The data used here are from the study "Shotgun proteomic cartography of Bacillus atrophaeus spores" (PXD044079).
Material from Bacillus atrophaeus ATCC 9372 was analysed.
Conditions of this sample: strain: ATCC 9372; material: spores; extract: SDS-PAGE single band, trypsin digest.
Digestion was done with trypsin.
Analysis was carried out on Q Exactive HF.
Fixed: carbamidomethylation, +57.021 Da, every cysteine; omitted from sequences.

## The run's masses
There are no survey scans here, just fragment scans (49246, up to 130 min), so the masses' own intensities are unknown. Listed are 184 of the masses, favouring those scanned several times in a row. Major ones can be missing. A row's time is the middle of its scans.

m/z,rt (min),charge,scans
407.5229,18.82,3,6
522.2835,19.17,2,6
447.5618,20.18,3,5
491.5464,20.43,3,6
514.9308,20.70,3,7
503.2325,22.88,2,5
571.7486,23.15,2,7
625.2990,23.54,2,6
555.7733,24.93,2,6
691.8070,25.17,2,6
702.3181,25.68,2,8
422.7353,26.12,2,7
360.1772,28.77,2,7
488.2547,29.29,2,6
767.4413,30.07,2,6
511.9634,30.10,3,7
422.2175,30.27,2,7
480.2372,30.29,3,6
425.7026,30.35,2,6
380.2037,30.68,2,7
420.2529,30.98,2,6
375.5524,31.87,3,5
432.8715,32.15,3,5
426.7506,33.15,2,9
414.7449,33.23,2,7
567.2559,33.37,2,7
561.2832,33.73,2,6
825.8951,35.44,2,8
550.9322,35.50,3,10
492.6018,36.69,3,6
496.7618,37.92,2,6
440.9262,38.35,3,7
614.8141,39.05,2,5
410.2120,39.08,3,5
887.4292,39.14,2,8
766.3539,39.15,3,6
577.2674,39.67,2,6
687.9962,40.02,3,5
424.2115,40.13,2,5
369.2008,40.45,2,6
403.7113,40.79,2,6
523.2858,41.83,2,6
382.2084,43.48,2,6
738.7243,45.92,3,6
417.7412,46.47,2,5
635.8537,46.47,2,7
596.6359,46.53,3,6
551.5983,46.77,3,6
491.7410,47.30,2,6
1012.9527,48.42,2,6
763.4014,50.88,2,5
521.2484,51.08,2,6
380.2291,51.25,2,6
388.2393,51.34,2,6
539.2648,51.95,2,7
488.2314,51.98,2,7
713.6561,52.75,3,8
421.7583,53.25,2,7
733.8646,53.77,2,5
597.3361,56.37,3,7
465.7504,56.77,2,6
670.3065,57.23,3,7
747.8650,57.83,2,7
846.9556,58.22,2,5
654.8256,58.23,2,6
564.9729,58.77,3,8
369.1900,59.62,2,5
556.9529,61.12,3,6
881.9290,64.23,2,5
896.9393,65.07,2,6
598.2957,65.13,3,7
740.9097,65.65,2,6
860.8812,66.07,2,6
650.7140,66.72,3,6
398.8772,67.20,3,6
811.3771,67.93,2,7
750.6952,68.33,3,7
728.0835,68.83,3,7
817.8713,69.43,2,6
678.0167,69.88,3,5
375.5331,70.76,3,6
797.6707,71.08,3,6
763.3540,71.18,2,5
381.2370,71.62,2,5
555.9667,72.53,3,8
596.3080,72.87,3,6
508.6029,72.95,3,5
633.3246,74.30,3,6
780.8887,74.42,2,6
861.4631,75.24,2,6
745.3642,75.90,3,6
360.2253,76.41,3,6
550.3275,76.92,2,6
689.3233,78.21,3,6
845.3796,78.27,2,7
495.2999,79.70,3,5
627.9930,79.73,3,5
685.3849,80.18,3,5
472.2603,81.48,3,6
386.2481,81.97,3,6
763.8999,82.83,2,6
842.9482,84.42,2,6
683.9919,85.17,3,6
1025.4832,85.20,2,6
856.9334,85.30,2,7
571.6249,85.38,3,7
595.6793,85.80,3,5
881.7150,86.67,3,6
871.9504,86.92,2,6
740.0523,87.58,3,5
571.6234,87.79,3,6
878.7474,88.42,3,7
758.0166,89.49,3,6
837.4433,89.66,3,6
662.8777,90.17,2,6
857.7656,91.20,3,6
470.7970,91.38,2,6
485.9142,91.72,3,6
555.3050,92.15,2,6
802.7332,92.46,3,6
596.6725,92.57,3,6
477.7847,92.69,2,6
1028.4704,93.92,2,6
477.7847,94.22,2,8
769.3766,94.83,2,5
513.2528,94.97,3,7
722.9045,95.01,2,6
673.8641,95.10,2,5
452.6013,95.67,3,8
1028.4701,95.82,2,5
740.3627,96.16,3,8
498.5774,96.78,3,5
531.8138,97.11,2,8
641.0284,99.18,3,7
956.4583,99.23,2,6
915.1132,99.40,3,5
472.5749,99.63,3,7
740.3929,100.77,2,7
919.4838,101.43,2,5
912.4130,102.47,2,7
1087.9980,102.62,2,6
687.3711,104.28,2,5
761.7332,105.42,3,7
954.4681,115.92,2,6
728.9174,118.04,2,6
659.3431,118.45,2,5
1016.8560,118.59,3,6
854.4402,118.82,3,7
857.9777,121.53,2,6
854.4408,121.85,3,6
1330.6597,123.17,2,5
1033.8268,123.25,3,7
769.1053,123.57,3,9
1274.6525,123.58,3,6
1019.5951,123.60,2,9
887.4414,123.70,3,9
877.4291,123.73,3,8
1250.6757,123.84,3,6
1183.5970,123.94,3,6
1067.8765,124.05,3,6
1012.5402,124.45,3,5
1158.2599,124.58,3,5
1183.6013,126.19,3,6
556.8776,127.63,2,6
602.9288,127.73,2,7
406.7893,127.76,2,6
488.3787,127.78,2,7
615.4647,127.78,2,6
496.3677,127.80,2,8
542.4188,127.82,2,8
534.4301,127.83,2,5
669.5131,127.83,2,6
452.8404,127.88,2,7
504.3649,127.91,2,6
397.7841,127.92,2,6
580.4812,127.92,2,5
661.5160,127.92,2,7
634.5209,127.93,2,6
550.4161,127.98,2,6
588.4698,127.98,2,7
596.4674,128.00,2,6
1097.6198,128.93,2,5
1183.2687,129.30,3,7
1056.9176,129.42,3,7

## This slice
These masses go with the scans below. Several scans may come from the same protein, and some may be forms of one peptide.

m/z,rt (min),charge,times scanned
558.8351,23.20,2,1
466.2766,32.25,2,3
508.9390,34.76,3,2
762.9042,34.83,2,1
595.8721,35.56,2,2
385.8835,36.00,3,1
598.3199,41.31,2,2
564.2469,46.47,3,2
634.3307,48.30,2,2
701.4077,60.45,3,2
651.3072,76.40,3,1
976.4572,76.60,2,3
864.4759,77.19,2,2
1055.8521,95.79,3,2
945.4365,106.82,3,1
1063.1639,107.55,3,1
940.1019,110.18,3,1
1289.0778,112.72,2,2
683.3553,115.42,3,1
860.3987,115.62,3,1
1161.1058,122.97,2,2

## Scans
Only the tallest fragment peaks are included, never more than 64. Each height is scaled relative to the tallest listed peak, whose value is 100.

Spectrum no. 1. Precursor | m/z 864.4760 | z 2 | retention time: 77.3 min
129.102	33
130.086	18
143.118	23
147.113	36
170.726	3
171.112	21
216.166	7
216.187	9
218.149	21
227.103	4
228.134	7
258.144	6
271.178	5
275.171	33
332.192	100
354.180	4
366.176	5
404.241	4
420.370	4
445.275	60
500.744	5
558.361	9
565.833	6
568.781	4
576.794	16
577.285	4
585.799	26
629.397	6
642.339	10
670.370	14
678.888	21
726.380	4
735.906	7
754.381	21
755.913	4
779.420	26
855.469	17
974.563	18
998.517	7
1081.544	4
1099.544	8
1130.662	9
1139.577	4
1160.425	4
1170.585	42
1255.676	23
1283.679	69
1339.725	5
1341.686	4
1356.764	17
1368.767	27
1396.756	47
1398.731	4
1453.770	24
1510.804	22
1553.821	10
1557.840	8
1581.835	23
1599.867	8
Explained peaks: 147.113 -> y1+ +K | 218.149 -> y2+ +A | 275.171 -> y3+ +G | 332.192 -> y4+ +G | 445.275 -> y5+ +I | 558.361 -> y6+ +I | 629.397 -> y7+ +A | 974.563 -> y10+ +PFT | 1130.662 -> y11+ +R | 565.833 -> y11++ | 1356.764 -> y13+ +PE | 678.888 -> y13++ | 735.906 -> y14++ +N | 1557.840 -> y15+ +S | 779.420 -> y15++ | 171.112 -> b2+ +AV | 258.144 -> b3+ +S | 754.381 -> b7+ | 1099.544 -> b10+ +PFT | 1170.585 -> b11+ +A | 585.799 -> b11++ | 1283.679 -> b12+ +I | 642.339 -> b12++ | 1396.756 -> b13+ +I | 1453.770 -> b14+ +G | 1510.804 -> b15+ +G | 1581.835 -> b16+ +A | 129.102 -> y1-H2O+ | 130.086 -> y1-NH3+ | 1339.725 -> y13-NH3+ | 670.370 -> y13-NH3++ | 354.180 -> b4-H2O+ | 1081.544 -> b10-H2O+ | 576.794 -> b11-H2O++ | 577.285 -> b11-NH3++ | 143.118 -> a2+ | 1255.676 -> a12+ | 1368.767 -> a13+ | 855.469 -> prec-H2O++ | 227.103 -> internal PE | 228.134 -> internal IGG
Proposed peptides:
#1 AVSNPERPFTAIIGGAK	confident
Source protein: Phosphoglycerate kinase (pgk, A0ABM5M189)

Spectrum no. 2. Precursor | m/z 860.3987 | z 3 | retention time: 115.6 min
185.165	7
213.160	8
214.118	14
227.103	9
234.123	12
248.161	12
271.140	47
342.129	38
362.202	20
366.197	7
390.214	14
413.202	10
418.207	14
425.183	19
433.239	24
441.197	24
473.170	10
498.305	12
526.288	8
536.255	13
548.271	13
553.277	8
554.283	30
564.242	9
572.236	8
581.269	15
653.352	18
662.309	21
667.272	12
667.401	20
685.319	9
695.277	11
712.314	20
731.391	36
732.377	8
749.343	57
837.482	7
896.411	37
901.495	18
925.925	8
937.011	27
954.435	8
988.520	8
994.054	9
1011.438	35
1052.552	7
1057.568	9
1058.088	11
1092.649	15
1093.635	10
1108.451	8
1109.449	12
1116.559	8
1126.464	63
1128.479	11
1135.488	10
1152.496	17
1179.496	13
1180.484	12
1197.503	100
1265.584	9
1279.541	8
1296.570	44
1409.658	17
Explained peaks: 248.161 -> y2+ +TK | 362.202 -> y3+ +N | 433.239 -> y4+ +A | 548.271 -> y5+ +D | 662.309 -> y6+ +N | 749.343 -> y7+ +S | 896.411 -> y8+ +F | 1011.438 -> y9+ +D | 1126.464 -> y10+ +D | 1197.503 -> y11+ +A | 1296.570 -> y12+ +V | 1409.658 -> y13+ +L | 271.140 -> b3+ +GVN | 418.207 -> b4+ +F | 581.269 -> b5+ +Y | 1108.451 -> y10-H2O+ | 1109.449 -> y10-NH3+ | 1179.496 -> y11-H2O+ | 1180.484 -> y11-NH3+ | 1279.541 -> y12-NH3+ | 564.242 -> b5-NH3+ | 390.214 -> a4+ | 553.277 -> a5+ | 185.165 -> internal VL-CO | 213.160 -> internal VL | 214.118 -> internal VN | 227.103 -> internal PE | 342.129 -> internal PED | 425.183 -> internal NFY | 441.197 -> internal PEDV | 554.283 -> internal PEDVL | 653.352 -> internal PEDVLV
Proposed peptides:
#1 GVNFYM[Oxidation]PEDVLVADDFSNDANTK via the M+2 peak	tentative
#2 GVNFYMP[Oxidation]EDVLVADDFSNDANTK via the M+2 peak	doubtful
Localization is not certain.
Source protein: Phosphoglycerate kinase (pgk, A0ABM5M189)

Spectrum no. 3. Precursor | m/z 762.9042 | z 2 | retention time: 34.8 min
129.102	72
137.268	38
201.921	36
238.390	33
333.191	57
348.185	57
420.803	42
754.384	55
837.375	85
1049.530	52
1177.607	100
Explained peaks: 348.185 -> y3+ +NSK | 837.375 -> b7+ | 1049.530 -> b9+ +VI | 1177.607 -> b10+ +K | 129.102 -> y1-H2O+ | 754.384 -> prec-NH3++
Proposed peptides:
#1 TRETYADVIKNSK	fairly confident
Source protein: Phosphoglycerate kinase (pgk, A0ABM5M189)

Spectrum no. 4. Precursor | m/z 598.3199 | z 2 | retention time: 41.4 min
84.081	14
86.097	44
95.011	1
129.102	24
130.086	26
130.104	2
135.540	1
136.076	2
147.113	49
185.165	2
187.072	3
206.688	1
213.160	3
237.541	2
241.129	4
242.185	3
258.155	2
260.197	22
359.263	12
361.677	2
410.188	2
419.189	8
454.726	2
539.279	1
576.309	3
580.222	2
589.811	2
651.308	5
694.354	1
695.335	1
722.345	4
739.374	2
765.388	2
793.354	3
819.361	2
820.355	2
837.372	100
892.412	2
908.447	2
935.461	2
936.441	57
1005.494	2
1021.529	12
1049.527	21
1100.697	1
Explained peaks: 147.113 -> y1+ +K | 260.197 -> y2+ +I | 359.263 -> y3+ +V | 258.155 -> b2+ +TR | 651.308 -> b5+ +ETY | 722.345 -> b6+ +A | 361.677 -> b6++ | 837.372 -> b7+ +D | 419.189 -> b7++ | 936.441 -> b8+ +V | 1049.527 -> b9+ +I | 129.102 -> y1-H2O+ | 130.086 -> y1-NH3+ | 242.185 -> y2-H2O+ | 539.279 -> y9-NH3++ | 241.129 -> b2-NH3+ | 819.361 -> b7-H2O+ | 410.188 -> b7-H2O++ | 694.354 -> a6+ | 908.447 -> a8+ | 1021.529 -> a9+ | 589.811 -> prec-NH3++ | 185.165 -> internal VI-CO | 187.072 -> internal AD | 213.160 -> internal VI | 84.081 -> Imm-K-NH3 | 86.097 -> Imm-L/I | 136.076 -> Imm-Y | 130.104 -> y1-H2O+ iso1
Proposed peptides:
#1 TRETYADVIK	confident
Source protein: Phosphoglycerate kinase (pgk, A0ABM5M189)

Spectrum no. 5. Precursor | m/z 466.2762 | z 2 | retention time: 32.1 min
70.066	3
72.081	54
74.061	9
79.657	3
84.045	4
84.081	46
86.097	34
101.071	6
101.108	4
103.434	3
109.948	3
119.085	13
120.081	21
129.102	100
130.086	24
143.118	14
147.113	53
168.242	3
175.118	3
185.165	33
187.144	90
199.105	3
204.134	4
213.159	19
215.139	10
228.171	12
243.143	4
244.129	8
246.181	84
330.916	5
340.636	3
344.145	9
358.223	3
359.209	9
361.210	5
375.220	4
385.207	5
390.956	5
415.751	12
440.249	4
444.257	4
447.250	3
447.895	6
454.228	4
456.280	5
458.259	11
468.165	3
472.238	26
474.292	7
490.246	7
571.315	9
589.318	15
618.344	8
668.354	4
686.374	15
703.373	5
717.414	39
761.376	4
Explained peaks: 147.113 -> y1+ +K | 246.181 -> y2+ +V | 361.210 -> y3+ +D | 474.292 -> y4+ +I | 589.318 -> y5+ +D | 717.414 -> y6+ +K | 359.209 -> y6++ | 415.751 -> y7++ +L | 215.139 -> b2+ +TL | 458.259 -> b4+ +KD | 686.374 -> b6+ +ID | 129.102 -> y1-H2O+ | 130.086 -> y1-NH3+ | 228.171 -> y2-H2O+ | 456.280 -> y4-H2O+ | 440.249 -> b4-H2O+ | 668.354 -> b6-H2O+ | 74.061 -> a1+ | 187.144 -> a2+ | 244.129 -> internal KD | 344.145 -> internal DID | 472.238 -> internal KDID | 72.081 -> Imm-V | 84.081 -> Imm-K-NH3 | 86.097 -> Imm-L/I | 101.108 -> Imm-K
Proposed peptides:
#1 TLKDIDVK	confident
Source protein: Phosphoglycerate kinase (pgk, A0ABM5M189)

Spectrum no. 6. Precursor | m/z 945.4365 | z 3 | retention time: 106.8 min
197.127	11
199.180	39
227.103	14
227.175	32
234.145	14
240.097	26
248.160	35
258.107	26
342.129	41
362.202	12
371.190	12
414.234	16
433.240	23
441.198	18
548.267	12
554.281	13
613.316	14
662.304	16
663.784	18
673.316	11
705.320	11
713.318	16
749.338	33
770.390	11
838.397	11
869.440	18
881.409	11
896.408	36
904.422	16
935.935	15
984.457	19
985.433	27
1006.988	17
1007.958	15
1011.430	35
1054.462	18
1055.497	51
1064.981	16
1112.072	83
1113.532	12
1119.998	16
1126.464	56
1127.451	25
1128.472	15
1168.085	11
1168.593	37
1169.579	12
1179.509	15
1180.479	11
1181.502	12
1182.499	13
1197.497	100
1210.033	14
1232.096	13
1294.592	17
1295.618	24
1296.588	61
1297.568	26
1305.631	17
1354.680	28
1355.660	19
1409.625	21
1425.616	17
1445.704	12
Explained peaks: 248.160 -> y2+ +TK | 362.202 -> y3+ +N | 433.240 -> y4+ +A | 548.267 -> y5+ +D | 662.304 -> y6+ +N | 749.338 -> y7+ +S | 896.408 -> y8+ +F | 1011.430 -> y9+ +D | 1126.464 -> y10+ +D | 1197.497 -> y11+ +A | 1296.588 -> y12+ +V | 705.320 -> y13++ +L | 414.234 -> b4+ | 838.397 -> b7+ +NFY | 985.433 -> b8+ +M[Oxidation] | 663.784 -> b11++ +PED | 1425.616 -> b12+ +V | 713.318 -> b12++ | 1180.479 -> y11-NH3+ | 342.129 -> internal PED | 441.198 -> internal PEDV | 554.281 -> internal PEDVL
Proposed peptides:
#1 EKGVNFYM[Oxidation]PEDVLVADDFSNDANTK	confident
Source protein: Phosphoglycerate kinase (pgk, A0ABM5M189)

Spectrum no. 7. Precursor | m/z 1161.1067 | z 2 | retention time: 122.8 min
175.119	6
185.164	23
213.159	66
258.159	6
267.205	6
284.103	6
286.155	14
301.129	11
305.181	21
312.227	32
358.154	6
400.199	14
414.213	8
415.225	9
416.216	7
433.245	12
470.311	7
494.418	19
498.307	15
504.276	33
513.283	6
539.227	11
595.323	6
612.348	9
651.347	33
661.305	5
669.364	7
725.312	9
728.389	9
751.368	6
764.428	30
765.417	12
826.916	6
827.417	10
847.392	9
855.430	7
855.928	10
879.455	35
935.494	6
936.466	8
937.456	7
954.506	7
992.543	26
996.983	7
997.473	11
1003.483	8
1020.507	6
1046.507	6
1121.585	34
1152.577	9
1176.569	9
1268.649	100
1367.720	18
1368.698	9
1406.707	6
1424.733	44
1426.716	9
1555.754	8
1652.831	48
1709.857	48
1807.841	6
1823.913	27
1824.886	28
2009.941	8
Explained peaks: 305.181 -> y3+ +GTK | 433.245 -> y4+ +Q | 504.276 -> y5+ +A | 651.347 -> y6+ +F | 764.428 -> y7+ +L | 879.455 -> y8+ +D | 992.543 -> y9+ +I | 1121.585 -> y10+ +E | 1268.649 -> y11+ +F | 1367.720 -> y12+ +V | 1424.733 -> y13+ +G | 1652.831 -> y15+ +PM | 826.916 -> y15++ | 1709.857 -> y16+ +G | 855.430 -> y16++ | 1823.913 -> y17+ +N | 213.159 -> b2+ +LV | 312.227 -> b3+ +V | 498.307 -> b4+ +W | 612.348 -> b5+ +N | 669.364 -> b6+ +G | 415.225 -> y4-H2O+ | 416.216 -> y4-NH3+ | 1406.707 -> y13-H2O+ | 996.983 -> y18-NH3++ | 1046.507 -> y19-NH3++ | 595.323 -> b5-NH3+ | 936.466 -> b9-H2O+ | 937.456 -> b9-NH3+ | 185.164 -> a2+ | 470.311 -> a4+ | 1152.577 -> prec-NH3++ | 258.159 -> internal VW-CO | 286.155 -> internal VW | 301.129 -> internal WN | 400.199 -> internal VWN | 827.417 -> y15++ iso1 | 855.928 -> y16++ iso1
Proposed peptides:
#1 LVVWNGPMGVFEIDLFAQGTK	confident
Source protein: Phosphoglycerate kinase (pgk, A0ABM5M189)

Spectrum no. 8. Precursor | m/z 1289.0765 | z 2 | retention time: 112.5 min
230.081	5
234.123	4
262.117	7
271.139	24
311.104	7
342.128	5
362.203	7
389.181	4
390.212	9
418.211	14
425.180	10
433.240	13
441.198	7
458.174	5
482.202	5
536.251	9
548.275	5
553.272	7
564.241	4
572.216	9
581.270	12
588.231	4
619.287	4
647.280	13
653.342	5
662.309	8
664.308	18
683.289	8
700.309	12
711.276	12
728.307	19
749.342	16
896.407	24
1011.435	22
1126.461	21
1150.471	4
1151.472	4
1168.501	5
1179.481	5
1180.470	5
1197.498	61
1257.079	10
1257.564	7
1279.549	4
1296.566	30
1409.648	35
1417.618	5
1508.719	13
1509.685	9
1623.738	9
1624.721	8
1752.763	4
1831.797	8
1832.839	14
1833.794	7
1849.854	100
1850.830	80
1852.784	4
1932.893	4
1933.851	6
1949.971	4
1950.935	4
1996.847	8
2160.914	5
Compared with scan 6, this peptide measures about 257.15 Da lighter. The peaks in common include that scan's y4+, y6+, y7+, y8+, y9+, y10+, y11+ and y12+.
Explained peaks: 362.203 -> y3+ +NTK | 433.240 -> y4+ +A | 662.309 -> y6+ +ND | 749.342 -> y7+ +S | 896.407 -> y8+ +F | 1011.435 -> y9+ +D | 1126.461 -> y10+ +D | 1197.498 -> y11+ +A | 1296.566 -> y12+ +V | 1409.648 -> y13+ +L | 1508.719 -> y14+ +V | 1623.738 -> y15+ +D | 1849.854 -> y17+ +PE | 271.139 -> b3+ +GVN | 418.211 -> b4+ +F | 581.270 -> b5+ +Y | 728.307 -> b6+ +M[Oxidation] | 1168.501 -> b10+ | 1179.481 -> y11-H2O+ | 1180.470 -> y11-NH3+ | 1279.549 -> y12-NH3+ | 564.241 -> b5-NH3+ | 664.308 -> b6-CH4SO+ | 711.276 -> b6-NH3+ | 1151.472 -> b10-NH3+ | 390.212 -> a4+ | 553.272 -> a5+ | 700.309 -> a6+ | 1257.079 -> prec-CH4SO++ | 234.123 -> internal NF-CO | 262.117 -> internal NF | 311.104 -> internal YM[Oxidation] | 342.128 -> internal PED | 425.180 -> internal NFY | 441.198 -> internal PEDV | 458.174 -> internal FYM[Oxidation] | 572.216 -> internal NFYM[Oxidation]
Proposed peptides:
#1 GVNFYM[Oxidation]PEDVLVADDFSNDANTK	confident
Source protein: Phosphoglycerate kinase (pgk, A0ABM5M189)

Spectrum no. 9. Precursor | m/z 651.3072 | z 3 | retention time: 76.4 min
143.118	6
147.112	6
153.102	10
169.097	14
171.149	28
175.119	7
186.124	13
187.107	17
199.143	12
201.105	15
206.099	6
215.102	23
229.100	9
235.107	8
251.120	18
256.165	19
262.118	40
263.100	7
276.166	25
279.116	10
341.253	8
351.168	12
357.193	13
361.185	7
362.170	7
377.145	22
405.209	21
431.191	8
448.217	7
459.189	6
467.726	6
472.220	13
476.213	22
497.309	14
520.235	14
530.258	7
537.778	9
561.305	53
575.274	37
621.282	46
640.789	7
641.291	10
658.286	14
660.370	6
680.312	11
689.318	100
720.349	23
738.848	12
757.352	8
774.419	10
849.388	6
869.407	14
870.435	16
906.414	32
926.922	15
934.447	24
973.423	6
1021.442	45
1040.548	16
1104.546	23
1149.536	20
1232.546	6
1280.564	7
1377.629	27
Explained peaks: 175.119 -> y1+ +R | 276.166 -> y2+ +T | 405.209 -> y3+ +E | 520.235 -> y4+ +D | 621.282 -> y5+ +T | 720.349 -> y6+ +V | 849.388 -> y7+ +E | 906.414 -> y8+ +G | 1021.442 -> y9+ +D | 1149.536 -> y10+ +K | 1280.564 -> y11+ +M | 640.789 -> y11++ | 1377.629 -> y12+ +P | 689.318 -> y12++ | 738.848 -> y13++ +V | 869.407 -> y15++ +FN | 926.922 -> y16++ +D | 215.102 -> b2+ +VD | 362.170 -> b3+ +F | 476.213 -> b4+ +N | 680.312 -> y12-H2O++ | 459.189 -> b4-NH3+ | 187.107 -> a2+ | 448.217 -> a4+ | 201.105 -> internal PM-CO | 229.100 -> internal PM | 235.107 -> internal DF-CO | 262.118 -> internal FN | 263.100 -> internal DF | 357.193 -> internal PMK | 361.185 -> internal FNV | 377.145 -> internal DFN | 472.220 -> internal PMKD | 658.286 -> internal PMKDGE | 641.291 -> y11++ iso1
Proposed peptides:
#1 VDFNVPMKDGEVTDETR	confident
Source protein: Phosphoglycerate kinase (pgk, A0ABM5M189)
Looks chimeric with: VVGLCNVPIGM[Oxidation]K (2+), giving 147.112 -> y1+ | 199.143 -> b2+ | 256.165 -> b3+ | 351.168 -> y3+ | 561.305 -> y5+ | 660.370 -> y6+ | 774.419 -> y7+ | 934.447 -> y8+ | 1104.546 -> y10+

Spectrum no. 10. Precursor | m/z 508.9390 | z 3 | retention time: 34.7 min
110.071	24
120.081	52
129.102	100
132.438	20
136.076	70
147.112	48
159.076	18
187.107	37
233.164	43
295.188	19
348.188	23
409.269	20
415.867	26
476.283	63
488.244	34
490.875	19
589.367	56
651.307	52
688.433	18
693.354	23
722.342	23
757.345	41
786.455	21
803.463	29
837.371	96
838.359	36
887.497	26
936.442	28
Against scan 4, this peptide measures about 329.17 Da heavier. Recurring here: scan 4's b5+, b6+, b7+, b8+ and y1+. Moved by the same mass: scan 4's y2+ to 589.367 (y5+ here), y3+ to 688.433 (y6+ here).
Explained peaks: 147.112 -> y1+ +K | 348.188 -> y3+ +NS | 476.283 -> y4+ +K | 589.367 -> y5+ +I | 295.188 -> y5++ | 688.433 -> y6+ +V | 803.463 -> y7+ +D | 488.244 -> b4+ | 651.307 -> b5+ +Y | 722.342 -> b6+ +A | 837.371 -> b7+ +D | 936.442 -> b8+ +V | 129.102 -> y1-H2O+ | 136.076 -> Imm-Y
Proposed peptides:
#1 TRETYADVIKNSK	confident
Source protein: Phosphoglycerate kinase (pgk, A0ABM5M189)

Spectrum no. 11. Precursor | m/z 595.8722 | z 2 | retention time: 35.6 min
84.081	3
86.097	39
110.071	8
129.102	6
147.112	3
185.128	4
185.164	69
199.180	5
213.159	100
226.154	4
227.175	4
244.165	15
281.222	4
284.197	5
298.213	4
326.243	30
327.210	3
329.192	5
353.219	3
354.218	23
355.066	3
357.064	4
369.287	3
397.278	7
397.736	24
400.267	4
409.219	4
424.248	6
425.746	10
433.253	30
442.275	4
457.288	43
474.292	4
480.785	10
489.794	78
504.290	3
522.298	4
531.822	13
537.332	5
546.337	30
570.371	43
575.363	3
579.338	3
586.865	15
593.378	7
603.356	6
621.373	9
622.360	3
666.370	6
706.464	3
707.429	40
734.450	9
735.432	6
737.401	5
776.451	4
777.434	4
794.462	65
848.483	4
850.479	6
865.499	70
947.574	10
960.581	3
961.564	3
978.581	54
Explained peaks: 147.112 -> y1+ +K | 244.165 -> y2+ +P | 400.267 -> y3+ +R | 457.288 -> y4+ +G | 570.371 -> y5+ +L | 707.429 -> y6+ +H | 354.218 -> y6++ | 794.462 -> y7+ +S | 397.736 -> y7++ | 865.499 -> y8+ +A | 433.253 -> y8++ | 978.581 -> y9+ +L | 489.794 -> y9++ | 546.337 -> y10++ +L | 213.159 -> b2+ +VL | 326.243 -> b3+ +L | 397.278 -> b4+ +A | 621.373 -> b6+ +SH | 734.450 -> b7+ +L | 947.574 -> b9+ +GR | 474.292 -> b9++ | 129.102 -> y1-H2O+ | 226.154 -> y2-H2O+ | 776.451 -> y7-H2O+ | 777.434 -> y7-NH3+ | 424.248 -> y8-H2O++ | 961.564 -> y9-NH3+ | 480.785 -> y9-H2O++ | 537.332 -> y10-H2O++ | 603.356 -> b6-H2O+ | 185.164 -> a2+ | 369.287 -> a4+ | 593.378 -> a6+ | 706.464 -> a7+ | 586.865 -> prec-H2O++ | 185.128 -> internal LA | 199.180 -> internal LL-CO | 227.175 -> internal LL | 298.213 -> internal LLA | 327.210 -> internal LGR | 409.219 -> internal LASH | 84.081 -> Imm-K-NH3 | 86.097 -> Imm-L/I | 110.071 -> Imm-H
Proposed peptides:
#1 VLLASHLGRPK	confident
Source protein: Phosphoglycerate kinase (pgk, A0ABM5M189)

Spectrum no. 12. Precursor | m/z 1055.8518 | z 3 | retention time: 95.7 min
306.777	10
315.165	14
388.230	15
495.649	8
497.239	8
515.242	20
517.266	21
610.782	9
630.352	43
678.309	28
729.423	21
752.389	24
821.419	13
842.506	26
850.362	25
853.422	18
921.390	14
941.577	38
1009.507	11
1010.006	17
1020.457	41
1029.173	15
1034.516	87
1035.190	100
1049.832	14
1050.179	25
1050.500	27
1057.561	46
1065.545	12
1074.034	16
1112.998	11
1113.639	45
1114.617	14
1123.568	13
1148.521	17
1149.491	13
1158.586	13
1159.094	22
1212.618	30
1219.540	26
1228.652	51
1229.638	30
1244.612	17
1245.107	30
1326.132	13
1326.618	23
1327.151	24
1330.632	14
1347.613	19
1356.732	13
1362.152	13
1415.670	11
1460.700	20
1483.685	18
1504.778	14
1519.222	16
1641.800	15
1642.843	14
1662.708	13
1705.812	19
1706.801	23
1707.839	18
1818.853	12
Explained peaks: 388.230 -> y3+ +NVR | 517.266 -> y4+ +E | 630.352 -> y5+ +L | 729.423 -> y6+ +V | 842.506 -> y7+ +L | 941.577 -> y8+ +V | 1113.639 -> y10+ +GD | 1228.652 -> y11+ +D | 1356.732 -> y12+ +K | 752.389 -> y13++ +M[Oxidation] | 1705.812 -> y15+ +SD | 853.422 -> y15++ | 1009.507 -> y18++ +AQI | 1158.586 -> y21++ +AVQ | 1244.612 -> y23++ +GD | 1326.132 -> y24++ +Y | 1483.685 -> y27++ +DEA | 1519.222 -> y28++ +A | 315.165 -> b3+ +KAD | 515.242 -> b5+ +EA | 678.309 -> b6+ +Y | 850.362 -> b8+ +GD | 921.390 -> b9+ +A | 1020.457 -> b10+ +V | 1148.521 -> b11+ +Q | 1219.540 -> b12+ +A | 1347.613 -> b13+ +Q | 1460.700 -> b14+ +I | 1112.998 -> b21++ | 821.419 -> y15-CH4SO++ | 1212.618 -> y23-CH4SO++ | 497.239 -> b5-H2O+ | 1034.516 -> prec-CH4SO+++ | 1049.832 -> prec-H2O+++ | 1050.179 -> prec-NH3+++ | 1010.006 -> y18++ iso1 | 1159.094 -> y21++ iso1 | 1245.107 -> y23++ iso1 | 1706.801 -> y15+ iso1
Proposed peptides:
#1 KADEAYGDAVQAQISDM[Oxidation]KDGDVLVLENVR	confident
Source protein: Phosphoglycerate kinase (pgk, A0ABM5M189)

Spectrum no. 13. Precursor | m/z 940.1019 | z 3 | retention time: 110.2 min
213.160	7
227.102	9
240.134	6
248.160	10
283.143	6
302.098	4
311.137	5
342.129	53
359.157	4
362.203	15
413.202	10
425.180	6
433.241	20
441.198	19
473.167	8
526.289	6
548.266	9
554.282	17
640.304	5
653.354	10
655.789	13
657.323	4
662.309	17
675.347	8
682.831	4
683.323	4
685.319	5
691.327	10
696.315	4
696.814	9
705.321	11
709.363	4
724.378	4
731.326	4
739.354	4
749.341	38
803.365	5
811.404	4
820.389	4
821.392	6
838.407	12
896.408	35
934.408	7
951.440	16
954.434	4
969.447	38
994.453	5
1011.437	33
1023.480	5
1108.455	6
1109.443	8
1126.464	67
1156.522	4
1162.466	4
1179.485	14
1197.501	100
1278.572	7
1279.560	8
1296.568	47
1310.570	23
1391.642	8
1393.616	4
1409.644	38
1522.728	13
Relative to scan 6, this peptide measures about 16.00 Da lighter. Recurring here: that scan's y5+, y6+, y7+, y8+, y9+, y10+, y11+ and y12+. Shifted by that mass, divided by the ion's charge: that scan's b8+ to 969.447, b11++ to 655.789, b12++ to 705.321.
Explained peaks: 248.160 -> y2+ +TK | 362.203 -> y3+ +N | 433.241 -> y4+ +A | 548.266 -> y5+ +D | 662.309 -> y6+ +N | 749.341 -> y7+ +S | 896.408 -> y8+ +F | 1011.437 -> y9+ +D | 1126.464 -> y10+ +D | 1197.501 -> y11+ +A | 1296.568 -> y12+ +V | 675.347 -> b6+ | 838.407 -> b7+ +Y | 969.447 -> b8+ +M | 1310.570 -> b11+ +PED | 655.789 -> b11++ | 1409.644 -> b12+ +V | 705.321 -> b12++ | 1522.728 -> b13+ +L | 811.404 -> b14++ +V | 731.326 -> y7-H2O+ | 1108.455 -> y10-H2O+ | 1109.443 -> y10-NH3+ | 1179.485 -> y11-H2O+ | 803.365 -> y15-H2O++ | 240.134 -> b2-H2O+ | 951.440 -> b8-H2O+ | 696.315 -> b12-H2O++ | 696.814 -> b12-NH3++ | 213.160 -> internal VL | 227.102 -> internal PE | 283.143 -> internal FY-CO | 302.098 -> internal ADD | 311.137 -> internal FY | 342.129 -> internal PED | 425.180 -> internal NFY | 441.198 -> internal PEDV | 473.167 -> internal MPED | 554.282 -> internal PEDVL | 653.354 -> internal PEDVLV
Proposed peptides:
#1 EKGVNFYMPEDVLVADDFSNDANTK	confident
Source protein: Phosphoglycerate kinase (pgk, A0ABM5M189)

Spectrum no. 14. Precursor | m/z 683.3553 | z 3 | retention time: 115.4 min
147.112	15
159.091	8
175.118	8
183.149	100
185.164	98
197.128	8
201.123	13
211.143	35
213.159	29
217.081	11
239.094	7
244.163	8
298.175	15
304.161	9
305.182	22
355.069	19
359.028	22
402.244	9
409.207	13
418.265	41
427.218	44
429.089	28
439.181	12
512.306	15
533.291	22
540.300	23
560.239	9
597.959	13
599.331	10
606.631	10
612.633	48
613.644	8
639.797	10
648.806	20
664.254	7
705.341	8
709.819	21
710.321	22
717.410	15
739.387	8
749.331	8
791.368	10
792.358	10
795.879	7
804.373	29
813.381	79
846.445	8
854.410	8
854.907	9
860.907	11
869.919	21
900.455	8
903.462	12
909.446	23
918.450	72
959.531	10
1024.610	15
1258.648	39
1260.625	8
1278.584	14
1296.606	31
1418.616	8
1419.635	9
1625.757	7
Explained peaks: 147.112 -> y1+ +K | 305.182 -> y3+ +GT | 418.265 -> y4+ +I | 533.291 -> y5+ +D | 717.410 -> y7+ +AI | 846.445 -> y8+ +E | 959.531 -> y9+ +L | 1296.606 -> y12+ +PSD[Cation:Ca] | 648.806 -> y12++ | 705.341 -> y13++ +I | 1625.757 -> y15+ +SE | 813.381 -> y15++ | 869.919 -> y16++ +I | 918.450 -> y17++ +P | 612.633 -> y17+++ | 213.159 -> b2+ +IV | 201.123 -> y4-NH3++ | 1278.584 -> y12-H2O+ | 639.797 -> y12-H2O++ | 804.373 -> y15-H2O++ | 860.907 -> y16-H2O++ | 909.446 -> y17-H2O++ | 185.164 -> a2+ | 183.149 -> internal PI-CO | 197.128 -> internal VP | 211.143 -> internal PI | 217.081 -> internal SE | 298.175 -> internal PIS | 427.218 -> internal PISE | 540.300 -> internal PISEI
Proposed peptides:
#1 IVPISEIPSDLEAIDIGTK with a calcium ion in place of two protons (+37.947 Da) (unlocalised)	fairly confident
Source protein: Phosphoglycerate kinase (pgk, A0ABM5M189)

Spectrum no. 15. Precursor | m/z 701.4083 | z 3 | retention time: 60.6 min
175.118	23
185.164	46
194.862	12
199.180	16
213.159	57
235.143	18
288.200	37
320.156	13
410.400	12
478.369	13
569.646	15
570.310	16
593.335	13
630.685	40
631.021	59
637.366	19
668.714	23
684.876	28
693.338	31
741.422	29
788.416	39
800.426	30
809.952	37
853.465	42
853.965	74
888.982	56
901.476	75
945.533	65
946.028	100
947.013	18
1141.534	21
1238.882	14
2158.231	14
Against scan 11, this peptide measures about 911.47 Da heavier. Shared peaks include that scan's b2+. Moved by the same mass, divided by the ion's charge: scan 11's y6++ to 809.952 (y14++ here), y7++ to 853.465 (y15++ here), y8++ to 888.982 (y16++ here), y9++ to 945.533 (y17++ here).
Explained peaks: 175.118 -> y1+ +R | 288.200 -> y2+ +L | 684.876 -> y12++ | 741.422 -> y13++ +L | 809.952 -> y14++ +H | 853.465 -> y15++ +S | 888.982 -> y16++ +A | 945.533 -> y17++ +L | 630.685 -> y17+++ | 213.159 -> b2+ +VL | 185.164 -> a2+ | 631.021 -> y17+++ iso1 | 853.965 -> y15++ iso1 | 946.028 -> y17++ iso1
Proposed peptides:
#1 VLLASHLGRPKGEVVEELR	fairly confident
Source protein: Phosphoglycerate kinase (pgk, A0ABM5M189)

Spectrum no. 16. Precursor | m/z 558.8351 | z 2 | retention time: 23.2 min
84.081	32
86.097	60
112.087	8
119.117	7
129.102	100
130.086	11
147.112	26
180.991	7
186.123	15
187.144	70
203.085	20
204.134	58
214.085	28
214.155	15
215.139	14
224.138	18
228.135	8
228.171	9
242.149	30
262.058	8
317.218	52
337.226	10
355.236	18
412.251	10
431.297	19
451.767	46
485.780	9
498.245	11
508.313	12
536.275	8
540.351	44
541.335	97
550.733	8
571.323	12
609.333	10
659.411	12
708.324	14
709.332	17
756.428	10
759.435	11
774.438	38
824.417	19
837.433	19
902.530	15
Compared with scan 5, this peptide measures about 185.12 Da heavier. Shared peaks include scan 5's b2+ and y1+. Moved by the same mass, divided by the ion's charge: that scan's y2+ to 431.297 (y4+ here), y4+ to 659.411 (y6+ here), y5+ to 774.438 (y7+ here), y6+ to 902.530 (y8+ here), y6++ to 451.767 (y8++ here).
Explained peaks: 147.112 -> y1+ +K | 204.134 -> y2+ +G | 431.297 -> y4+ +VK | 659.411 -> y6+ +ID | 774.438 -> y7+ +D | 902.530 -> y8+ +K | 451.767 -> y8++ | 508.313 -> y9++ +L | 215.139 -> b2+ +TL | 485.780 -> b9++ | 129.102 -> y1-H2O+ | 130.086 -> y1-NH3+ | 186.123 -> y2-H2O+ | 756.428 -> y7-H2O+ | 187.144 -> a2+ | 84.081 -> Imm-K-NH3 | 86.097 -> Imm-L/I
Proposed peptides:
#1 TLKDIDVKGK	confident
Source protein: Phosphoglycerate kinase (pgk, A0ABM5M189)

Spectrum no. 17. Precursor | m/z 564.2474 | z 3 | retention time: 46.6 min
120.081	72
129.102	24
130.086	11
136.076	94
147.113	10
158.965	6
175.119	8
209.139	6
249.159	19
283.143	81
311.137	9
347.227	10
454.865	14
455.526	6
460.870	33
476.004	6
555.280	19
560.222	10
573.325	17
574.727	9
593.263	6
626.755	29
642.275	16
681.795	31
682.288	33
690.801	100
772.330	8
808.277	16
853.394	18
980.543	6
Explained peaks: 147.113 -> y1+ +K | 347.227 -> y3+ +LS | 573.325 -> y5+ +PE | 642.275 -> y11++ | 690.801 -> y12++ +P | 460.870 -> y12+++ | 772.330 -> y13++ +Y | 311.137 -> b2+ +FY | 129.102 -> y1-H2O+ | 130.086 -> y1-NH3+ | 681.795 -> y12-H2O++ | 682.288 -> y12-NH3++ | 283.143 -> a2+ | 120.081 -> Imm-F | 136.076 -> Imm-Y
Proposed peptides:
#1 FYPGEEKNDPELSK with a calcium ion in place of two protons (+37.947 Da); the site is not settled	tentative
Source protein: Phosphoglycerate kinase (pgk, A0ABM5M189), if the peptide is right

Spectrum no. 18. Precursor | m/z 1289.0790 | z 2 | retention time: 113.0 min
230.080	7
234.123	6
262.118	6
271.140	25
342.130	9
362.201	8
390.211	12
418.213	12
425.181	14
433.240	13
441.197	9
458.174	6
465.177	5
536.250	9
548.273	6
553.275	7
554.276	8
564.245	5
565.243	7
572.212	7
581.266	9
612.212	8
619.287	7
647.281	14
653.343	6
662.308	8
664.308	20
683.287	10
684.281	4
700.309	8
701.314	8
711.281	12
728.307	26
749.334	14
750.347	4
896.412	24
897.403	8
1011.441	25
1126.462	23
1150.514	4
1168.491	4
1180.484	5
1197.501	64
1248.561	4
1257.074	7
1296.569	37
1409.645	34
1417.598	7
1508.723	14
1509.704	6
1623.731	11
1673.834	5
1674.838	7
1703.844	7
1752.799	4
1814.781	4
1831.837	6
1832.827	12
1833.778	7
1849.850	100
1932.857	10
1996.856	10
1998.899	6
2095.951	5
Same precursor as scan 8. Shared peaks include scan 8's y9+, y10+, y11+, y12+, y13+, y14+, y15+ and y17+.
Explained peaks: 362.201 -> y3+ +NTK | 433.240 -> y4+ +A | 548.273 -> y5+ +D | 662.308 -> y6+ +N | 749.334 -> y7+ +S | 896.412 -> y8+ +F | 1011.441 -> y9+ +D | 1126.462 -> y10+ +D | 1197.501 -> y11+ +A | 1296.569 -> y12+ +V | 1409.645 -> y13+ +L | 1508.723 -> y14+ +V | 1623.731 -> y15+ +D | 1752.799 -> y16+ +E | 1849.850 -> y17+ +P | 1996.856 -> y18+ +M[Oxidation] | 271.140 -> b3+ +GVN | 418.213 -> b4+ +F | 581.266 -> b5+ +Y | 728.307 -> b6+ +M[Oxidation] | 1168.491 -> b10+ | 1180.484 -> y11-NH3+ | 1831.837 -> y17-H2O+ | 1832.827 -> y17-NH3+ | 2095.951 -> y19-CH4SO+ | 564.245 -> b5-NH3+ | 664.308 -> b6-CH4SO+ | 711.281 -> b6-NH3+ | 390.211 -> a4+ | 553.275 -> a5+ | 700.309 -> a6+ | 1257.074 -> prec-CH4SO++ | 234.123 -> internal NF-CO | 262.118 -> internal NF | 342.130 -> internal PED | 425.181 -> internal NFY | 441.197 -> internal PEDV | 458.174 -> internal FYM[Oxidation] | 572.212 -> internal NFYM[Oxidation]
Proposed peptides:
#1 GVNFYM[Oxidation]PEDVLVADDFSNDANTK	confident
Source protein: Phosphoglycerate kinase (pgk, A0ABM5M189)

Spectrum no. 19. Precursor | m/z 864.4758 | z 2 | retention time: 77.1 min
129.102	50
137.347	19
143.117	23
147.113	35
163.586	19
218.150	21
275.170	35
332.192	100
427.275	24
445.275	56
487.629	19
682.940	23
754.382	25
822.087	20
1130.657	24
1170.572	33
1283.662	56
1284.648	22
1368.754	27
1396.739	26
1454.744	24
Same precursor as scan 1 and at about the same time. Shared peaks include that scan's b12+, b13+, y1+, y2+, y3+, y4+, y5+ and y11+.
Explained peaks: 147.113 -> y1+ +K | 218.150 -> y2+ +A | 275.170 -> y3+ +G | 332.192 -> y4+ +G | 445.275 -> y5+ +I | 1130.657 -> y11+ | 754.382 -> b7+ | 1170.572 -> b11+ | 1283.662 -> b12+ +I | 1396.739 -> b13+ +I | 129.102 -> y1-H2O+ | 143.117 -> a2+ | 1368.754 -> a13+
Proposed peptides:
#1 AVSNPERPFTAIIGGAK	confident
Source protein: Phosphoglycerate kinase (pgk, A0ABM5M189)

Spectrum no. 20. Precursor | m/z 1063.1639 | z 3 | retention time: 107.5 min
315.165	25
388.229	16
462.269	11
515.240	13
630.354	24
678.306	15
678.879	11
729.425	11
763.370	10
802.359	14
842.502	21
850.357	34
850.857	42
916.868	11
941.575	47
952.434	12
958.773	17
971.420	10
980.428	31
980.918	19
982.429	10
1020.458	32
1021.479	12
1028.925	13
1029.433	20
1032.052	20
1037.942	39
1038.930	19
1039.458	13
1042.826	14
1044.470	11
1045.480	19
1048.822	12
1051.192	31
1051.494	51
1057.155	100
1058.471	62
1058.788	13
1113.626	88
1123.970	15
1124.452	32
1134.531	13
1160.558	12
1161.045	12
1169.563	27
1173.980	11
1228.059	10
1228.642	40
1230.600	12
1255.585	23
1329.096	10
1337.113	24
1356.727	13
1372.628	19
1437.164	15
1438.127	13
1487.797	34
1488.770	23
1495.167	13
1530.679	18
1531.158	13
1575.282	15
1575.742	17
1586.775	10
Relative to scan 12, this peptide measures about 21.94 Da heavier. Recurring here: scan 12's y3+, y5+, y6+, y7+, y8+, y10+, y11+ and y12+. Shifted by that mass, divided by the ion's charge: that scan's b21++ to 1123.970, y21++ to 1169.563, y23++ to 1255.585, y24++ to 1337.113.
Explained peaks: 388.229 -> y3+ +NVR | 630.354 -> y5+ +LE | 729.425 -> y6+ +V | 842.502 -> y7+ +L | 941.575 -> y8+ +V | 1113.626 -> y10+ +GD | 1228.642 -> y11+ +D | 1356.727 -> y12+ +K | 678.879 -> y12++ | 1487.797 -> y13+ +M | 1169.563 -> y21++ | 1255.585 -> y23++ +GD | 1337.113 -> y24++ +Y | 1372.628 -> y25++ +A | 1437.164 -> y26++ +E | 315.165 -> b3+ +KAD | 515.240 -> b5+ +EA | 678.306 -> b6+ +Y | 850.357 -> b8+ +GD | 1020.458 -> b10+ +AV | 850.857 -> b16++ | 980.428 -> b18++ +MK | 1037.942 -> b19++ +D | 1123.970 -> b21++ +GD | 1160.558 -> y21-H2O++ | 1161.045 -> y21-NH3++ | 1530.679 -> b15-NH3+ | 971.420 -> b18-H2O++ | 1028.925 -> b19-H2O++ | 1029.433 -> b19-NH3++ | 1057.155 -> prec-H2O+++
Proposed peptides:
#1 KADEAYGDAVQAQISDMKDGDVLVLENVR and a calcium ion in place of two protons (+37.947 Da), position not fixed by the fragments	fairly confident
Source protein: Phosphoglycerate kinase (pgk, A0ABM5M189)

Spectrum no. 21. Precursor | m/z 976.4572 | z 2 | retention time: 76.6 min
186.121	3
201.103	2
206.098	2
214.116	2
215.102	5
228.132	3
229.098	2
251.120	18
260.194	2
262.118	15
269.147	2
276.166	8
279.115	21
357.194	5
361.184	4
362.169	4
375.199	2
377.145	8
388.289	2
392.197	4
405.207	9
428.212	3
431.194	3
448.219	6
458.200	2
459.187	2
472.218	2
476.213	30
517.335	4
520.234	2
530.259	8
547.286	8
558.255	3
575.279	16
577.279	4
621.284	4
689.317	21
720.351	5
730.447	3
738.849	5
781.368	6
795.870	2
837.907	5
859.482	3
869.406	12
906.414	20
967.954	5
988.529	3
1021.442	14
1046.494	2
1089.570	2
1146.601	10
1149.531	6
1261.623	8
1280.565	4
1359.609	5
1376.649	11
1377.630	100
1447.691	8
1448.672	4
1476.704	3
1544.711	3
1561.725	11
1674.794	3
Same neutral mass as scan 9, in a different charge state and at about the same time. Recurring here: that scan's y8+, y9+, y10+, y11+, y12+, y12++, y13++ and y15++.
Explained peaks: 276.166 -> y2+ +TR | 405.207 -> y3+ +E | 520.234 -> y4+ +D | 621.284 -> y5+ +T | 720.351 -> y6+ +V | 906.414 -> y8+ +GE | 1021.442 -> y9+ +D | 1149.531 -> y10+ +K | 1280.565 -> y11+ +M | 1377.630 -> y12+ +P | 689.317 -> y12++ | 1476.704 -> y13+ +V | 738.849 -> y13++ | 795.870 -> y14++ +N | 869.406 -> y15++ +F | 215.102 -> b2+ +VD | 362.169 -> b3+ +F | 476.213 -> b4+ +N | 575.279 -> b5+ +V | 1046.494 -> b9+ | 1359.609 -> y12-H2O+ | 458.200 -> b4-H2O+ | 459.187 -> b4-NH3+ | 558.255 -> b5-NH3+ | 448.219 -> a4+ | 547.286 -> a5+ | 186.121 -> internal NV-CO | 201.103 -> internal PM-CO | 214.116 -> internal NV | 229.098 -> internal PM | 262.118 -> internal FN | 357.194 -> internal PMK | 361.184 -> internal FNV | 377.145 -> internal DFN | 472.218 -> internal PMKD
Proposed peptides:
#1 VDFNVPMKDGEVTDETR	confident
Source protein: Phosphoglycerate kinase (pgk, A0ABM5M189)

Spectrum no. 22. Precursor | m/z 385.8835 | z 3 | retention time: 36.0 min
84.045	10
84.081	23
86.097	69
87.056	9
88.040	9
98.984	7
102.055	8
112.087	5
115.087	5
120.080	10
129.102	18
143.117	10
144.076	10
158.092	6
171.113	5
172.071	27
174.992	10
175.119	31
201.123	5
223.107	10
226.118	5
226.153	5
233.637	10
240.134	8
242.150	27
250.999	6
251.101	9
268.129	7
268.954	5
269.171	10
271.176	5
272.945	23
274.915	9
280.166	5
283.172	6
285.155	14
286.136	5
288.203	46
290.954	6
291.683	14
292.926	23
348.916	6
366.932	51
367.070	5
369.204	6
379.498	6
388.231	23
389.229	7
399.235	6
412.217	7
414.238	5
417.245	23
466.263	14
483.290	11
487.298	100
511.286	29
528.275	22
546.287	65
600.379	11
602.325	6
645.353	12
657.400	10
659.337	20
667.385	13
Explained peaks: 175.119 -> y1+ +R | 288.203 -> y2+ +L | 417.245 -> y3+ +E | 546.287 -> y4+ +E | 645.353 -> y5+ +V | 226.153 -> b2+ +PK | 412.217 -> b4+ +GE | 511.286 -> b5+ +V | 158.092 -> y1-NH3+ | 271.176 -> y2-NH3+ | 399.235 -> y3-H2O+ | 528.275 -> y4-H2O+ | 483.290 -> a5+ | 84.045 -> Imm-E-H2O | 84.081 -> Imm-K-NH3 | 86.097 -> Imm-L/I | 102.055 -> Imm-E | 112.087 -> Imm-R-NH3
Proposed peptides:
#1 PKGEVVEELR	confident
Source protein: Phosphoglycerate kinase (pgk, A0ABM5M189)

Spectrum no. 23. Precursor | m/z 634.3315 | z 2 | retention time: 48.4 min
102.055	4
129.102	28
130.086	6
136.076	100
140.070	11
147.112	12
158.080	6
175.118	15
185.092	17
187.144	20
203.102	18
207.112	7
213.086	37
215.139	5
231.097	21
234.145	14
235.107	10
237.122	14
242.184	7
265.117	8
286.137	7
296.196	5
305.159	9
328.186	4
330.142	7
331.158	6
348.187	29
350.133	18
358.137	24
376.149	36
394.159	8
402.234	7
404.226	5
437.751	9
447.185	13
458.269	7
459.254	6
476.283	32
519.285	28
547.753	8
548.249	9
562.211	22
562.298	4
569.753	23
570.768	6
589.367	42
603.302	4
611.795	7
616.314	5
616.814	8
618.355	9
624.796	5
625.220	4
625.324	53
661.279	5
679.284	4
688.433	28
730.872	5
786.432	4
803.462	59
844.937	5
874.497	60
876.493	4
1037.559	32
Relative to scan 10, this peptide measures about 257.15 Da lighter. Shared peaks include that scan's y1+, y3+, y4+, y5+, y6+ and y7+. Shifted by that mass: scan 10's b4+ to 231.097 (b2+ here), b5+ to 394.159 (b3+ here), b8+ to 679.284 (b6+ here).
Explained peaks: 147.112 -> y1+ +K | 234.145 -> y2+ +S | 348.187 -> y3+ +N | 476.283 -> y4+ +K | 589.367 -> y5+ +I | 688.433 -> y6+ +V | 803.462 -> y7+ +D | 402.234 -> y7++ | 874.497 -> y8+ +A | 437.751 -> y8++ | 1037.559 -> y9+ +Y | 519.285 -> y9++ | 231.097 -> b2+ +ET | 394.159 -> b3+ +Y | 679.284 -> b6+ +ADV | 129.102 -> y1-H2O+ | 130.086 -> y1-NH3+ | 331.158 -> y3-NH3+ | 458.269 -> y4-H2O+ | 459.254 -> y4-NH3+ | 786.432 -> y7-NH3+ | 213.086 -> b2-H2O+ | 376.149 -> b3-H2O+ | 447.185 -> b4-H2O+ | 562.211 -> b5-H2O+ | 661.279 -> b6-H2O+ | 102.055 -> a1+ | 203.102 -> a2+ | 625.324 -> prec-H2O++ | 207.112 -> internal YA-CO | 235.107 -> internal YA | 237.122 -> internal TY-CO | 242.184 -> internal IK | 265.117 -> internal TY | 286.137 -> internal ADV | 328.186 -> internal DVI | 350.133 -> internal YAD | 136.076 -> Imm-Y
Proposed peptides:
#1 ETYADVIKNSK	confident
Source protein: Phosphoglycerate kinase (pgk, A0ABM5M189)

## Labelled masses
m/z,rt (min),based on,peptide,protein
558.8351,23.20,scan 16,TLKDIDVKGK,pgk
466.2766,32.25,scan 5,TLKDIDVK,pgk
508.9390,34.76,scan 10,TRETYADVIKNSK,pgk
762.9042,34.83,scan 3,TRETYADVIKNSK,pgk
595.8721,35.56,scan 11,VLLASHLGRPK,pgk
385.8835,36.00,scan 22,PKGEVVEELR,pgk
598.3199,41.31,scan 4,TRETYADVIK,pgk
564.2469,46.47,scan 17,"FYPGEEKNDPELSK plus a calcium ion in place of two protons (+37.947 Da), site not determined (only a guess)","pgk, if the peptide is right"
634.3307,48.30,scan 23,ETYADVIKNSK,pgk
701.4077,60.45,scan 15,VLLASHLGRPKGEVVEELR,pgk
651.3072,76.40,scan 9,VDFNVPMKDGEVTDETR,pgk
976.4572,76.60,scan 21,VDFNVPMKDGEVTDETR,pgk
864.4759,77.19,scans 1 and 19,AVSNPERPFTAIIGGAK,pgk
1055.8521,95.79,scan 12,KADEAYGDAVQAQISDM[Oxidation]KDGDVLVLENVR,pgk
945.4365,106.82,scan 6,EKGVNFYM[Oxidation]PEDVLVADDFSNDANTK,pgk
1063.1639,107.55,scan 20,"KADEAYGDAVQAQISDMKDGDVLVLENVR, carrying a calcium ion in place of two protons (+37.947 Da) at an undetermined site",pgk
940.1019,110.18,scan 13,EKGVNFYMPEDVLVADDFSNDANTK,pgk
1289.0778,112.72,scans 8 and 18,GVNFYM[Oxidation]PEDVLVADDFSNDANTK,pgk
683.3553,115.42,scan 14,"IVPISEIPSDLEAIDIGTK and a calcium ion in place of two protons (+37.947 Da), position not fixed by the fragments",pgk
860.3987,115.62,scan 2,GVNFYM[Oxidation]PEDVLVADDFSNDANTK via the M+2 peak (site uncertain),pgk
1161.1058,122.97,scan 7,LVVWNGPMGVFEIDLFAQGTK,pgk

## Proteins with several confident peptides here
- Scans 1, 2, 3, 4, 5, 6, 7, 8, 9, 10, 11, 12, 13, 14, 15, 16, 18, 19, 20, 21, 22 and 23: 15 peptides of Phosphoglycerate kinase (pgk, A0ABM5M189). These scans cover residues 5-14, 20-36, 54-72, 90-118, 181-197 and 255-332 of its 394 residues. Scan 17 may belong here too.